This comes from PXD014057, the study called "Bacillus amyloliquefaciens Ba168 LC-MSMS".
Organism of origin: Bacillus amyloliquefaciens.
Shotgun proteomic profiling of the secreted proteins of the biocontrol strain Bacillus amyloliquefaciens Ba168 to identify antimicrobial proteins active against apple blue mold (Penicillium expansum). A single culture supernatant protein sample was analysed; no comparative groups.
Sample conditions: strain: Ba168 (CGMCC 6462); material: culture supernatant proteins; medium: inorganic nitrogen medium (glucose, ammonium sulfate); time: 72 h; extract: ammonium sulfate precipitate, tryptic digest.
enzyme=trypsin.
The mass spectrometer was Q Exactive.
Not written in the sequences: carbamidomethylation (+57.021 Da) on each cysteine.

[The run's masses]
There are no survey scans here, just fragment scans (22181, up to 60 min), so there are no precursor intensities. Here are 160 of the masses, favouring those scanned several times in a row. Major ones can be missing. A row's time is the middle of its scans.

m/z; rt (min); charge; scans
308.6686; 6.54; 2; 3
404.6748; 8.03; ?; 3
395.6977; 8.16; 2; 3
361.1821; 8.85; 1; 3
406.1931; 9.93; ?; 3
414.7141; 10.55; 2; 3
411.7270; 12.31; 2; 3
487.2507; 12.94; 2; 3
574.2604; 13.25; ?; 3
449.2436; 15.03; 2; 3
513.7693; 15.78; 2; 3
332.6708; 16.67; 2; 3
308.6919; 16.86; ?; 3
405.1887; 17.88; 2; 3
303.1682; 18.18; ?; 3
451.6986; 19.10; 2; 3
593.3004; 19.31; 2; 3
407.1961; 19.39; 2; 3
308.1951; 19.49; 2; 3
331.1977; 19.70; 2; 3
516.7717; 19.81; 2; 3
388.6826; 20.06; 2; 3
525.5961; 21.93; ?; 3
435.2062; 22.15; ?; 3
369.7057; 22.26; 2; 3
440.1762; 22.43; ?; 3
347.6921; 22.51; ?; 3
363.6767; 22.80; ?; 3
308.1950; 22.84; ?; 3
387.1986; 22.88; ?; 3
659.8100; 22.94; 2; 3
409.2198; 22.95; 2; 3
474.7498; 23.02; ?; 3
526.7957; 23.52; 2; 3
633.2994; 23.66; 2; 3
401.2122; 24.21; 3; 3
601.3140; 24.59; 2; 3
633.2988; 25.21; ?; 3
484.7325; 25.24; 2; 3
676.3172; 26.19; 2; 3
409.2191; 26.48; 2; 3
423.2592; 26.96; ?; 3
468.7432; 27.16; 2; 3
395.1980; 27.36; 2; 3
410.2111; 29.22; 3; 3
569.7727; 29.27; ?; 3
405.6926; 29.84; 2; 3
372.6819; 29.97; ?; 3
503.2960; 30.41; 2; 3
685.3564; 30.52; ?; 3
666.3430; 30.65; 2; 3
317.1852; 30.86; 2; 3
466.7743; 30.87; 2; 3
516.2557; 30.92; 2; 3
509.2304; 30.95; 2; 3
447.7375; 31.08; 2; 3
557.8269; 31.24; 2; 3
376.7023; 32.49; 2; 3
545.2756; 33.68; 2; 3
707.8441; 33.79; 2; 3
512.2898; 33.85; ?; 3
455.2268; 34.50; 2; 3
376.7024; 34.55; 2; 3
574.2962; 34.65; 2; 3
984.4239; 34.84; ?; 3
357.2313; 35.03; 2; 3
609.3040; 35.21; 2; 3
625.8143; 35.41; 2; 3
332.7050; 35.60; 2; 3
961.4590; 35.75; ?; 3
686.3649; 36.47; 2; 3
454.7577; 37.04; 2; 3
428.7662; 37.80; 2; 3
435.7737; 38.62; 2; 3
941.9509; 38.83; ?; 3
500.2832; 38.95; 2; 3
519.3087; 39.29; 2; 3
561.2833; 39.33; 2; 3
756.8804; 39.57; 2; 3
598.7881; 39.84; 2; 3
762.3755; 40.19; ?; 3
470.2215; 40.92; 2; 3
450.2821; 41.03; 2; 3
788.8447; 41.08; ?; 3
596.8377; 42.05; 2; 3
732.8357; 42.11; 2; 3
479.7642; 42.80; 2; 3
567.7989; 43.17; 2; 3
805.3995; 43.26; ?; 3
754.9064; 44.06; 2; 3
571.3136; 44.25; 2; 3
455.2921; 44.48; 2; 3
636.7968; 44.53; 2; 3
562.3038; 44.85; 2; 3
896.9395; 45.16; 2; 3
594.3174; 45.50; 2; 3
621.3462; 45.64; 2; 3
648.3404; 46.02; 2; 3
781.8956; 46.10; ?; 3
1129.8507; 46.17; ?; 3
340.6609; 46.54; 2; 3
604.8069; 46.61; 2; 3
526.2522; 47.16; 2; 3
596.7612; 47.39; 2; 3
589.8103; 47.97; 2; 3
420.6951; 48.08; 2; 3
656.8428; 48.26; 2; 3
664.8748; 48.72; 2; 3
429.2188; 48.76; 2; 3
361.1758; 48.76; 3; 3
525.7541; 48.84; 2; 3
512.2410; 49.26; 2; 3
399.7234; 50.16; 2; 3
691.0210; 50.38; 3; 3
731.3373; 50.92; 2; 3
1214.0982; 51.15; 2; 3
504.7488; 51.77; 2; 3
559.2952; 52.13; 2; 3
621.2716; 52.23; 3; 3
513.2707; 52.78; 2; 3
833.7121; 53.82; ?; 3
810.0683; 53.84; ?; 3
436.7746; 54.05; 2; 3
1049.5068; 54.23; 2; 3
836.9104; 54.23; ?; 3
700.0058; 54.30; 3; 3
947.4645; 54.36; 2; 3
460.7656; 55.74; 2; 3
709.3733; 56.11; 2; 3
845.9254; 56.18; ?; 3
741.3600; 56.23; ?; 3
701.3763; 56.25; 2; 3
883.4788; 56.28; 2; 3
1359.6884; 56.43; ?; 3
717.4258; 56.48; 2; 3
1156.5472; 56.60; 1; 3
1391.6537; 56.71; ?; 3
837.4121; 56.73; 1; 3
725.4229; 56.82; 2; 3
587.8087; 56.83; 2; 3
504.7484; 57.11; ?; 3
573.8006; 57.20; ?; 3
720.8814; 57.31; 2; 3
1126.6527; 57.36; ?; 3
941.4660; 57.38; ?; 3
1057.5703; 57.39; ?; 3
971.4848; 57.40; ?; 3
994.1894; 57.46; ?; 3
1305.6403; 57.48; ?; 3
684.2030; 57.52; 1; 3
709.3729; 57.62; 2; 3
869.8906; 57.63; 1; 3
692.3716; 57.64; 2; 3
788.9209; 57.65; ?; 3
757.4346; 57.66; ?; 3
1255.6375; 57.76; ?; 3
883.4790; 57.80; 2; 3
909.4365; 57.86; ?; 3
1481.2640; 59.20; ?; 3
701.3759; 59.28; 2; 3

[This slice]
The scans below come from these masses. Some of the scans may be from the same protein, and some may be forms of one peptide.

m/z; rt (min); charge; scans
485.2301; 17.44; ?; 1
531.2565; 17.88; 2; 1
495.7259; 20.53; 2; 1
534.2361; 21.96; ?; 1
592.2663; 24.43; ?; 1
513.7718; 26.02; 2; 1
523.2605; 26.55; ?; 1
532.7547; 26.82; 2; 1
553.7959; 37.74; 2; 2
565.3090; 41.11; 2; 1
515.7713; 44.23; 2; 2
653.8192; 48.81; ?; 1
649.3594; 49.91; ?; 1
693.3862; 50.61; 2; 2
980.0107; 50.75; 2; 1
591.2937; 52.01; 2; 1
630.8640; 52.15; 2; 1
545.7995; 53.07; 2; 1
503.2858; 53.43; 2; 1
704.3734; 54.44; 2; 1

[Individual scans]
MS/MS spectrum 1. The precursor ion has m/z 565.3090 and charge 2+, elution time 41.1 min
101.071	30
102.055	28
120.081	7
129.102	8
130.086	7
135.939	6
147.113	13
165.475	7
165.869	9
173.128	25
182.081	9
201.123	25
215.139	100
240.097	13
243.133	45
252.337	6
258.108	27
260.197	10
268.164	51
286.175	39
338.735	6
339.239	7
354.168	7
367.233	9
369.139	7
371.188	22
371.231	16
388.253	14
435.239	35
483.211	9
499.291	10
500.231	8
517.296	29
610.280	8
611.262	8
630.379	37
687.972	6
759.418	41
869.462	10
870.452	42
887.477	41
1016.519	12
Peak labels: y1+ at 147.11, y2+ at 260.20, y3+ at 388.25, y4+ at 517.30, y5+ at 630.38, y6+ at 759.42, y7+ at 887.48, y8+ at 1016.52, b2+ at 243.13, b3+ at 371.19, b4+ at 500.23, y1-H2O+ at 129.10, y1-NH3+ at 130.09, y3-NH3+ at 371.23, y4-H2O+ at 499.29, y7-H2O+ at 869.46, y7-NH3+ at 870.45, y7-H2O++ at 435.24, b3-NH3+ at 354.17, b4-NH3+ at 483.21, a2+ at 215.14, internal-EQ-H2O at 240.10, internal-EQ at 258.11, imm(Q) at 101.07, imm(E) at 102.06
Interpretation: LEQELEQLK
Reliability: very high
Protein: Transcription elongation factor GreA (greA, A0A9Q3LFC9)

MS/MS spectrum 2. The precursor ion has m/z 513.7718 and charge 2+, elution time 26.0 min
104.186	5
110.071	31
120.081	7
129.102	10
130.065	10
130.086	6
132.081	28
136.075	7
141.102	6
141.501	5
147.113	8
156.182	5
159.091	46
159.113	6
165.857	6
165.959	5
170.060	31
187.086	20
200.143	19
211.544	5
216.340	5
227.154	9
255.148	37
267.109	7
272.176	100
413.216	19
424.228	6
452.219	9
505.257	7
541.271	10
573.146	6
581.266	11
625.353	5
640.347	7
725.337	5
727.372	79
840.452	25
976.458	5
Peak labels: y1+ at 147.11, y3+ at 413.22, y4+ at 541.27, y5+ at 640.35, y6+ at 727.37, y7+ at 840.45, y1-H2O+ at 129.10, y1-NH3+ at 130.09, a2+ at 272.18, prec-NH3++ at 505.26, internal-HE at 267.11, imm(H) at 110.07, imm(W) at 159.09
Interpretation: WISVQHEK
Reliability: very high
Protein: Aldehyde dehydrogenase family protein (PV946_19330, A0AAP3YHI9)

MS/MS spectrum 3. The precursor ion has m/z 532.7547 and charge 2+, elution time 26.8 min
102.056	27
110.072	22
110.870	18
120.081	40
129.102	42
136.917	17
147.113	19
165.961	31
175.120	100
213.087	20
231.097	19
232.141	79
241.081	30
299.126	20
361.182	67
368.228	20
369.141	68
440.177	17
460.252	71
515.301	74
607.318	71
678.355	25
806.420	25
Peak labels: y1+ at 175.12, y2+ at 232.14, y3+ at 361.18, y4+ at 460.25, y5+ at 607.32, y6+ at 678.36, y7+ at 806.42, b2-H2O+ at 241.08, b3-H2O+ at 369.14, b4-H2O+ at 440.18, a1+ at 102.06, a2+ at 231.10, imm(F) at 120.08
Interpretation: EEQAFVEGR
Reliability: very high
Protein: Transcription elongation factor GreA (greA, A0A9Q3LFC9)

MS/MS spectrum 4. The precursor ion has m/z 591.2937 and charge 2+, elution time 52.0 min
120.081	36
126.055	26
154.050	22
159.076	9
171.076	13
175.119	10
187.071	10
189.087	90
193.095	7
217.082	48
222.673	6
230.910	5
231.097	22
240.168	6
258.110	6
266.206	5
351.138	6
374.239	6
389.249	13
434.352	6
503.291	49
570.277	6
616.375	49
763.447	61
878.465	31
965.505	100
Peak labels: y1+ at 175.12, y3+ at 389.25, y4+ at 503.29, y5+ at 616.38, y6+ at 763.45, y7+ at 878.47, y8+ at 965.51, b2+ at 217.08, a2+ at 189.09, imm(F) at 120.08
Interpretation: SESDFINTLR
Reliability: very high
Protein: 3-oxoacyl-(Acyl carrier protein) reductase (difE, Q1RS55)

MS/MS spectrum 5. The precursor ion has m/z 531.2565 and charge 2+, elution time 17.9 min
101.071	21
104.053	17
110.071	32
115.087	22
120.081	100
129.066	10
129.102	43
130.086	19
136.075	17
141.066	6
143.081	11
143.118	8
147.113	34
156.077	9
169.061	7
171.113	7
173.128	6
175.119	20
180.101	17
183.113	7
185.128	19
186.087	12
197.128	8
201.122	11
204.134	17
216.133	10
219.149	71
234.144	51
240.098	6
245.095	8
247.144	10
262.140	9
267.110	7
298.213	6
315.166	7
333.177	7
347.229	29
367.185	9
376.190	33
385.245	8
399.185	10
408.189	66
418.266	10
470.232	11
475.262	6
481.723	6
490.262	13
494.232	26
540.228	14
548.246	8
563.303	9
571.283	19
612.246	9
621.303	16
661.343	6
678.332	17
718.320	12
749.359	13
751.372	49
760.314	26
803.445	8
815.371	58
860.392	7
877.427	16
Peak labels: y1+ at 147.11, y2+ at 204.13, y3+ at 333.18, y4+ at 470.23, y5+ at 571.28, y6+ at 718.32, y7+ at 815.37, y7++ at 408.19, y8++ at 481.72, b2+ at 247.14, y1-H2O+ at 129.10, y1-NH3+ at 130.09, y3-H2O+ at 315.17, y7-CH4SO+ at 751.37, y7-CH4SO++ at 376.19, y7-H2O++ at 399.19, a2+ at 219.15, internal-PM[+15.9949] at 245.10, internal-HE at 267.11, internal-PM[+15.9949]THE at 612.25, imm(M) at 104.05, imm(H) at 110.07, imm(F) at 120.08
Interpretation: VFPM[+15.9949]THEGK
Reliability: very high
Protein: Transcription elongation factor GreA (greA, A0A9Q3LFC9)

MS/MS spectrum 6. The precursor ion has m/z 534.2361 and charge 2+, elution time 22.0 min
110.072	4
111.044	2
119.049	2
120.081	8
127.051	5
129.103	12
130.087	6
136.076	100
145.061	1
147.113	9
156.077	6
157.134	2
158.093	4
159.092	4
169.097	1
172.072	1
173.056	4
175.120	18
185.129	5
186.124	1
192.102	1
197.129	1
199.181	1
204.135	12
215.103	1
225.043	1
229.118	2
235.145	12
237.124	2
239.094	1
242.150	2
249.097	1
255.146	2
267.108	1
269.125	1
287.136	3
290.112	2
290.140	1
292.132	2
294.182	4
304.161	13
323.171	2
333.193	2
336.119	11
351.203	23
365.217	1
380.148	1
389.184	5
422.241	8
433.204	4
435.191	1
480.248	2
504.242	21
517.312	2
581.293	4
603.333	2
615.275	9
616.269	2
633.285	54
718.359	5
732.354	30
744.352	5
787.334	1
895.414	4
Peak labels: y1+ at 175.12, y2+ at 304.16, y3+ at 433.20, y4+ at 504.24, y5+ at 633.29, y6+ at 732.35, y7+ at 895.41, b2+ at 173.06, b3+ at 336.12, b4+ at 435.19, y1-NH3+ at 158.09, y2-NH3+ at 287.14, y5-H2O+ at 615.28, a2+ at 145.06, internal-VE at 229.12, imm(Y) at 136.08
Interpretation: GDYVEAEER
Reliability: very high
Protein: Stage IV sporulation protein A (spoIVA, A0A1Y0X9H0)

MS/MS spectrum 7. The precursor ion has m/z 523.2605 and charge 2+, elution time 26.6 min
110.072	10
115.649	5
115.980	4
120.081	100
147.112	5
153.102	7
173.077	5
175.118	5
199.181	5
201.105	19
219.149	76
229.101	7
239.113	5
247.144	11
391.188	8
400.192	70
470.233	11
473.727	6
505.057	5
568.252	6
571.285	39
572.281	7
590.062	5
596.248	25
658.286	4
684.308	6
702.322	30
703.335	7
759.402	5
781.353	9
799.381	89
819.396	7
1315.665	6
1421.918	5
Compared with scan 5, the neutral mass is about 15.99 Da lighter. Recurring here: that scan's b2+, y1+, y4+ and y5+. Shifted by that mass, divided by the ion's charge: that scan's y6+ to 702.32, y7+ to 799.38, y7++ to 400.19, y8++ to 473.73.
Peak labels: y1+ at 147.11, y4+ at 470.23, y5+ at 571.29, y6+ at 702.32, y7+ at 799.38, y7++ at 400.19, y8++ at 473.73, b2+ at 247.14, y6-H2O+ at 684.31, y7-H2O+ at 781.35, y7-H2O++ at 391.19, a2+ at 219.15, internal-PM-CO at 201.11, internal-PM at 229.10, internal-TH at 239.11, internal-PMTHE at 596.25, imm(H) at 110.07, imm(F) at 120.08
Interpretation: VFPMTHEGK
Reliability: very high
Protein: Transcription elongation factor GreA (greA, A0A9Q3LFC9)

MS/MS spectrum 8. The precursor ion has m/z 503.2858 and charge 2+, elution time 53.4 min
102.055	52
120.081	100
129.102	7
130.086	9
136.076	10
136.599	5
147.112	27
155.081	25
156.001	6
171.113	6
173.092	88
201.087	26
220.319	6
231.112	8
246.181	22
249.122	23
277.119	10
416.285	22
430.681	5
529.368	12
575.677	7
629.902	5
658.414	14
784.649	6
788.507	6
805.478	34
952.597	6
Peak labels: y1+ at 147.11, y2+ at 246.18, y4+ at 416.29, y5+ at 529.37, y6+ at 658.41, y7+ at 805.48, b2+ at 201.09, y1-H2O+ at 129.10, y1-NH3+ at 130.09, a2+ at 173.09, internal-IG at 171.11, internal-EF-CO at 249.12, internal-EF at 277.12, imm(E) at 102.06, imm(F) at 120.08
Interpretation: AEFEIGLVK
Reliability: very high
Protein: Aldehyde dehydrogenase family protein (PV946_19330, A0AAP3YHI9)

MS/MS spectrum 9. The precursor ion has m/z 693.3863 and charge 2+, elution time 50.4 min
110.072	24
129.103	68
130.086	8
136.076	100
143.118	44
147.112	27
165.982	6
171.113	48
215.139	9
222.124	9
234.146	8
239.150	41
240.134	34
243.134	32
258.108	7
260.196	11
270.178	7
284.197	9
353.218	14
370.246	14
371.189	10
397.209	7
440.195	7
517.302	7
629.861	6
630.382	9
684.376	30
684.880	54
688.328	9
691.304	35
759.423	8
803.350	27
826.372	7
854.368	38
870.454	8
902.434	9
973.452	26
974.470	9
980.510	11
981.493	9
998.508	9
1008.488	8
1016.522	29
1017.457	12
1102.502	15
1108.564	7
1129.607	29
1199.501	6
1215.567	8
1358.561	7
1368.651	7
Against scan 1, the neutral mass is about 256.15 Da heavier. Shared peaks include scan 1's y1+, y2+, y5+, y6+ and y8+.
Peak labels: y1+ at 147.11, y2+ at 260.20, y5+ at 630.38, y6+ at 759.42, y8+ at 1016.52, y9+ at 1129.61, b3+ at 370.25, b8+ at 998.51, y1-H2O+ at 129.10, y1-NH3+ at 130.09, y7-NH3+ at 870.45, b2-H2O+ at 239.15, b2-NH3+ at 240.13, b3-NH3+ at 353.22, b8-H2O+ at 980.51, b8-NH3+ at 981.49, b9-H2O+ at 1108.56, prec-H2O++ at 684.38, internal-LEQ at 371.19
Interpretation: QKLEQELEQLK
Reliability: very high
Protein: Transcription elongation factor GreA (greA, A0A9Q3LFC9)

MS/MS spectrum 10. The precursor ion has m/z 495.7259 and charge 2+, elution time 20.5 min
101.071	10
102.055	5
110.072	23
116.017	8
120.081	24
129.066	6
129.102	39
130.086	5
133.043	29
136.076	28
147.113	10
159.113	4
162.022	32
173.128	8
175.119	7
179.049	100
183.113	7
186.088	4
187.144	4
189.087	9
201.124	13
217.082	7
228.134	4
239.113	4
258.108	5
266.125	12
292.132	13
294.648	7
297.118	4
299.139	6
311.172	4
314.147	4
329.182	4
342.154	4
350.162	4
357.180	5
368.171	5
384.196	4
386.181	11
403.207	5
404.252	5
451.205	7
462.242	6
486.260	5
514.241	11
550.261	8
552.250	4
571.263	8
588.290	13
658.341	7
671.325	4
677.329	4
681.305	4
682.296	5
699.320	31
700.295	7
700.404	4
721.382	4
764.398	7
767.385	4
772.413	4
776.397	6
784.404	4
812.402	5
Peak labels: y1+ at 179.05, y2+ at 292.13, b3+ at 386.18, b4+ at 514.24, b5+ at 571.26, b6+ at 699.32, b6++ at 350.16, b7+ at 812.40, b3-H2O+ at 368.17, b6-H2O+ at 681.31, b6-NH3+ at 682.30, a6+ at 671.33, internal-QGQ at 314.15, internal-HQGQ at 451.21, imm(Q) at 101.07, imm(H) at 110.07, imm(F) at 120.08, imm(C(cam)) at 133.04
Interpretation: FTHQGQIC
Reliability: very high
Protein: Aldehyde dehydrogenase family protein (PV946_19330, A0AAP3YHI9)

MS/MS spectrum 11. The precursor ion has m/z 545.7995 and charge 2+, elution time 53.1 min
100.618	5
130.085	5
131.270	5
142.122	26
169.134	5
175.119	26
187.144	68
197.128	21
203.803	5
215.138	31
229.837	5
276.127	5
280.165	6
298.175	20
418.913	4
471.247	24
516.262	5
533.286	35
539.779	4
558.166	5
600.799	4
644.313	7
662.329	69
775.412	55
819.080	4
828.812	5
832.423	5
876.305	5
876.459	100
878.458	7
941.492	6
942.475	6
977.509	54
Peak labels: y1+ at 175.12, y4+ at 533.29, y5+ at 662.33, y6+ at 775.41, y7+ at 876.46, y8+ at 977.51, b2+ at 215.14, y4-NH3+ at 516.26, y5-H2O+ at 644.31, b2-H2O+ at 197.13, b3-H2O+ at 298.18, a2+ at 187.14
Interpretation: ITTLENMIR
Reliability: very high
Protein: Transcription elongation factor GreA (greA, A0A9Q3LFC9)

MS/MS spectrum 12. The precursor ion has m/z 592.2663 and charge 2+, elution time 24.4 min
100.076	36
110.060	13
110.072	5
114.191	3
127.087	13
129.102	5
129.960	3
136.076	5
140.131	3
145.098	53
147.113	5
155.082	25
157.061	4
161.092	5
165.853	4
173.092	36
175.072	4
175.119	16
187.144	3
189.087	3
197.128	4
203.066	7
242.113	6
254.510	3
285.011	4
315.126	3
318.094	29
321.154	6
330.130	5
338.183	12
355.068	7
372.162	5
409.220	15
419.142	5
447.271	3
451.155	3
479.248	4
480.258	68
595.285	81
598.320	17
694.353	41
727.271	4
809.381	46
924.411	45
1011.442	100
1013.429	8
Peak labels: y1+ at 175.12, y2+ at 338.18, y3+ at 409.22, y4+ at 480.26, y5+ at 595.29, y6+ at 694.35, y7+ at 809.38, y8+ at 924.41, y9+ at 1011.44, b2+ at 173.09, y2-NH3+ at 321.15, b2-H2O+ at 155.08, b3-H2O+ at 242.11, a2+ at 145.10, internal-TS-CO at 161.09, internal-SD-CO at 175.07, internal-TS at 189.09, internal-SD at 203.07, internal-SDD at 318.09, internal-DDV at 330.13, internal-TSDD at 419.14, imm(Y) at 136.08
Interpretation: ATSDDVDAAYR
Reliability: very high
Protein: Aldehyde dehydrogenase family protein (PV946_19330, A0AAP3YHI9)

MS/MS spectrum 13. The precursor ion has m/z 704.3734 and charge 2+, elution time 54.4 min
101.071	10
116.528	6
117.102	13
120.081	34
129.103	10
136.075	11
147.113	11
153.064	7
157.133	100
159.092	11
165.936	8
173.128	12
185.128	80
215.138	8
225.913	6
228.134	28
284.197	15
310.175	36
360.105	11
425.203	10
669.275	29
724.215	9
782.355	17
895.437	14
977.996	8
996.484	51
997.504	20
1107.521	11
Peak labels: y1+ at 147.11, y2+ at 310.18, y3+ at 425.20, y5+ at 669.28, y6+ at 782.36, y7+ at 895.44, y8+ at 996.48, b2+ at 185.13, b3+ at 284.20, y1-H2O+ at 129.10, y9-NH3+ at 1107.52, a2+ at 157.13, internal-TL at 215.14, internal-VQ at 228.13, internal-DED at 360.11, imm(Q) at 101.07, imm(Y) at 136.08
Interpretation: AIVQTLLDEDYK
Reliability: very high
Protein: 3-oxoacyl-(Acyl carrier protein) reductase (difE, Q1RS55)

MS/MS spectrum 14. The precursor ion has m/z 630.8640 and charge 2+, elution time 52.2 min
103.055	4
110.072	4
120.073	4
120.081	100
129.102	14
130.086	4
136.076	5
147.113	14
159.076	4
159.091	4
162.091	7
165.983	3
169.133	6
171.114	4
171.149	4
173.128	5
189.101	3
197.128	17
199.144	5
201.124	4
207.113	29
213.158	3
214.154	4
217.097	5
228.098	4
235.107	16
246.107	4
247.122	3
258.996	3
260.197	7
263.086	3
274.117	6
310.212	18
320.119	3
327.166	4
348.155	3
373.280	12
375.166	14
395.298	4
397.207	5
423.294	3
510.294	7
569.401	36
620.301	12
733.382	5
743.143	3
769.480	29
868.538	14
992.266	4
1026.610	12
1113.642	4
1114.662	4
Peak labels: y1+ at 147.11, y2+ at 260.20, y3+ at 373.28, y5+ at 569.40, y7+ at 769.48, y8+ at 868.54, y10+ at 1026.61, y11+ at 1113.64, b2+ at 235.11, y1-H2O+ at 129.10, y1-NH3+ at 130.09, b2-H2O+ at 217.10, b3-H2O+ at 274.12, b4-H2O+ at 375.17, a2+ at 207.11, internal-GT at 159.08, internal-PV-CO at 169.13, internal-VA at 171.11, internal-TV-CO at 173.13, internal-PV at 197.13, internal-TV at 201.12, internal-VI at 213.16, internal-SGT-H2O at 228.10, internal-SGT at 246.11, internal-PVI at 310.21, internal-VAEP at 397.21, internal-PVIL at 423.29, imm(F) at 120.08
Interpretation: FSGTVAEPVILK
Reliability: very high
Protein: Aldehyde dehydrogenase family protein (PV946_19330, A0AAP3YHI9)

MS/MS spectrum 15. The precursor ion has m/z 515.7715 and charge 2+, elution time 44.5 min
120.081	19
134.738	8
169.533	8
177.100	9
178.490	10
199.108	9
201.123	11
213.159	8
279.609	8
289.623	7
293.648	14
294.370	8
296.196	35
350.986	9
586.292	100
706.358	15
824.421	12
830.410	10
Peak labels: y5+ at 586.29, y5++ at 293.65, y7+ at 830.41, b2+ at 201.12, b3-H2O+ at 296.20
Interpretation: LSLMPENAR
Reliability: high
Protein: Stage IV sporulation protein A (spoIVA, A0A1Y0X9H0)

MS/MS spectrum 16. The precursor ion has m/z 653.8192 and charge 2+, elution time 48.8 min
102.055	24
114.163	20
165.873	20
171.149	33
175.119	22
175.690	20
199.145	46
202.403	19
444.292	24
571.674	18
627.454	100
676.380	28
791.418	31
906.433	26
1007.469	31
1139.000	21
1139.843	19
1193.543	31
Peak labels: y1+ at 175.12, y4+ at 444.29, y6+ at 676.38, y8+ at 906.43, y11+ at 1193.54, imm(E) at 102.06
Interpretation: LGETDDMTGLVR
Reliability: very high
Protein: 3-oxoacyl-(Acyl carrier protein) reductase (difE, Q1RS55)

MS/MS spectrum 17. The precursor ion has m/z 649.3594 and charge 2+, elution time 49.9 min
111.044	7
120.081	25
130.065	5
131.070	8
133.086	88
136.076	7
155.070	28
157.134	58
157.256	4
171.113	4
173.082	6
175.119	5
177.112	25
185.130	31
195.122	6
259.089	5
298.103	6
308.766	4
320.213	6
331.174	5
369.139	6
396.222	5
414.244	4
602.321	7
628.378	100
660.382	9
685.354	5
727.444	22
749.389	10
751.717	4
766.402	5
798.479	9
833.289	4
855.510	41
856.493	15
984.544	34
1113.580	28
Peak labels: y1+ at 175.12, y6+ at 628.38, y7+ at 727.44, y8+ at 798.48, y9+ at 855.51, y10+ at 984.54, y11+ at 1113.58, b2+ at 185.13, y4-H2O+ at 414.24, b8-H2O+ at 749.39, a2+ at 157.13, internal-AV at 171.11
Interpretation: AIEEGAVPVLSGR
Reliability: very high
Protein: Aldehyde dehydrogenase family protein (PV946_19330, A0AAP3YHI9)

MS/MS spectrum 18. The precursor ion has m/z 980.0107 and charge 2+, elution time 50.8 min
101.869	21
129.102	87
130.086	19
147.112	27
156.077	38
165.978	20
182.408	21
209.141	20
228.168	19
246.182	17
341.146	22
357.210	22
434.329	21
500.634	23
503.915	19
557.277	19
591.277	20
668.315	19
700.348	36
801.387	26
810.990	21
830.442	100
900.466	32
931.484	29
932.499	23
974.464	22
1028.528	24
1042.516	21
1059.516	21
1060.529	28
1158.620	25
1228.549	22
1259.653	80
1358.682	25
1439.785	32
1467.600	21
Peak labels: y1+ at 147.11, y2+ at 246.18, y8+ at 830.44, y9+ at 931.48, y11+ at 1158.62, y12+ at 1259.65, b2+ at 228.17, b6+ at 700.35, b7+ at 801.39, b8+ at 900.47, b9+ at 1028.53, y1-H2O+ at 129.10, y1-NH3+ at 130.09, y10-NH3+ at 1042.52, internal-PGGE at 341.15
Interpretation: KVDEEVTVQTPGGEMLVK
Reliability: high
Protein: Transcription elongation factor GreA (greA, A0A9Q3LFC9)

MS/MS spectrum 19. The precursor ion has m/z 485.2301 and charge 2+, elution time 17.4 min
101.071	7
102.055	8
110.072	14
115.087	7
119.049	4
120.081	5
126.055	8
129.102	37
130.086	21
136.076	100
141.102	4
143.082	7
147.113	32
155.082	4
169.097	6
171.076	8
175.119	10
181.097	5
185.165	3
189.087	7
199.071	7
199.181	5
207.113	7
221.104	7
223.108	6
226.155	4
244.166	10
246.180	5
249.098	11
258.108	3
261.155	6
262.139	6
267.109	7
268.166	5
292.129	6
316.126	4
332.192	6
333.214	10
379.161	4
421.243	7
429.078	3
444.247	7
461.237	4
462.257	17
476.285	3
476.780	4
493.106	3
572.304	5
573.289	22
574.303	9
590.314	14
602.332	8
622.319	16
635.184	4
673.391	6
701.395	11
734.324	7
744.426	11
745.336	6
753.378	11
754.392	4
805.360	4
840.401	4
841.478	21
Peak labels: y1+ at 147.11, y2+ at 246.18, y3+ at 333.21, y4+ at 462.26, y5+ at 590.31, y6+ at 753.38, y7+ at 840.40, y1-H2O+ at 129.10, y1-NH3+ at 130.09, y4-H2O+ at 444.25, y5-H2O+ at 572.30, y5-NH3+ at 573.29, b2-H2O+ at 199.07, a1+ at 102.06, a2+ at 189.09, internal-QE at 258.11, internal-YQ at 292.13, internal-SYQ at 379.16, imm(Q) at 101.07, imm(Y) at 136.08
Interpretation: ESYQESVK
Reliability: very high
Protein: Stage IV sporulation protein A (spoIVA, A0A1Y0X9H0)
Further peaks fit a co-eluting peptide: KPAVLEAGGK/2 at m/z 485.29, with b2+ at 226.16, y3+ at 261.16, y4+ at 332.19, y5+ at 461.24, y7+ at 673.39, y8+ at 744.43, y9+ at 841.48

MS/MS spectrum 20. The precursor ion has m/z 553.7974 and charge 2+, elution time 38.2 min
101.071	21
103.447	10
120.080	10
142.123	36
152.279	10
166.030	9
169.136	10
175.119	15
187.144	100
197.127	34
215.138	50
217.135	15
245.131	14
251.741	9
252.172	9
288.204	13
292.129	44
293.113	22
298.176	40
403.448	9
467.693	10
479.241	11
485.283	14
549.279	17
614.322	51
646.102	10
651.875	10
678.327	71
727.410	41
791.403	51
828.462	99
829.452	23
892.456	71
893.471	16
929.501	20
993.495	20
Relative to scan 11, this peptide measures about 16.00 Da heavier. Recurring here: that scan's b2+ and y1+. Moved by the same mass: scan 11's y4+ to 549.28, y5+ to 678.33, y6+ to 791.40, y7+ to 892.46, y8+ to 993.50.
Peak labels: y1+ at 175.12, y2+ at 288.20, y4+ at 549.28, y5+ at 678.33, y6+ at 791.40, y7+ at 892.46, y8+ at 993.50, b2+ at 215.14, y4-CH4SO+ at 485.28, y5-CH4SO+ at 614.32, y6-CH4SO+ at 727.41, y8-CH4SO+ at 929.50, b2-H2O+ at 197.13, b3-H2O+ at 298.18, a2+ at 187.14
Interpretation: ITTLENM[+15.9949]IR
Reliability: very high
Protein: Transcription elongation factor GreA (greA, A0A9Q3LFC9)

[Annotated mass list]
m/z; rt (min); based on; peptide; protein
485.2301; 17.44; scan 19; ESYQESVK; spoIVA
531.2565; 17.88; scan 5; VFPM[+15.9949]THEGK; greA
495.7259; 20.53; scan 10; FTHQGQIC; Aldehyde dehydrogenase family protein (A0AAP3YHI9)
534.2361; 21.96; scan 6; GDYVEAEER; spoIVA
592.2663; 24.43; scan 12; ATSDDVDAAYR; Aldehyde dehydrogenase family protein (A0AAP3YHI9)
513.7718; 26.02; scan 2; WISVQHEK; Aldehyde dehydrogenase family protein (A0AAP3YHI9)
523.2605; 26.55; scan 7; VFPMTHEGK; greA
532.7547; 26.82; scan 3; EEQAFVEGR; greA
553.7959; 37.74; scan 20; ITTLENM[+15.9949]IR; greA
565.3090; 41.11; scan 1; LEQELEQLK; greA
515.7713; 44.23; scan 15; LSLMPENAR; spoIVA
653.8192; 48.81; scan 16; LGETDDMTGLVR; difE
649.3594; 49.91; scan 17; AIEEGAVPVLSGR; Aldehyde dehydrogenase family protein (A0AAP3YHI9)
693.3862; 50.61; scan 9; QKLEQELEQLK; greA
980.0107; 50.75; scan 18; KVDEEVTVQTPGGEMLVK; greA
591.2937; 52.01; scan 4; SESDFINTLR; difE
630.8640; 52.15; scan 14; FSGTVAEPVILK; Aldehyde dehydrogenase family protein (A0AAP3YHI9)
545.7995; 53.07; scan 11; ITTLENMIR; greA
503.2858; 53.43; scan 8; AEFEIGLVK; Aldehyde dehydrogenase family protein (A0AAP3YHI9)
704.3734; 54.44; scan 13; AIVQTLLDEDYK; difE

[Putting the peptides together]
- Scans 1, 3, 5, 7, 9, 11, 18 and 20: 6 peptides of Transcription elongation factor GreA (greA, A0A9Q3LFC9). These scans cover residues 6-25, 56-73 and 135-152 of its 157 residues.
- Scans 2, 8, 10, 12, 14 and 17: 6 peptides of Aldehyde dehydrogenase family protein (PV946_19330, A0AAP3YHI9). These scans cover residues 42-52, 102-110, 280-287, 345-369 and 473-480 of its 485 residues.
- Scans 4, 13 and 16: 3 peptides of 3-oxoacyl-(Acyl carrier protein) reductase (difE, Q1RS55). These scans cover residues 19-30, 37-46 and 211-222 of its 245 residues.
- Scans 6, 15 and 19: 3 peptides of Stage IV sporulation protein A (spoIVA, A0A1Y0X9H0). These scans cover residues 163-171, 260-267 and 461-469 of its 492 residues.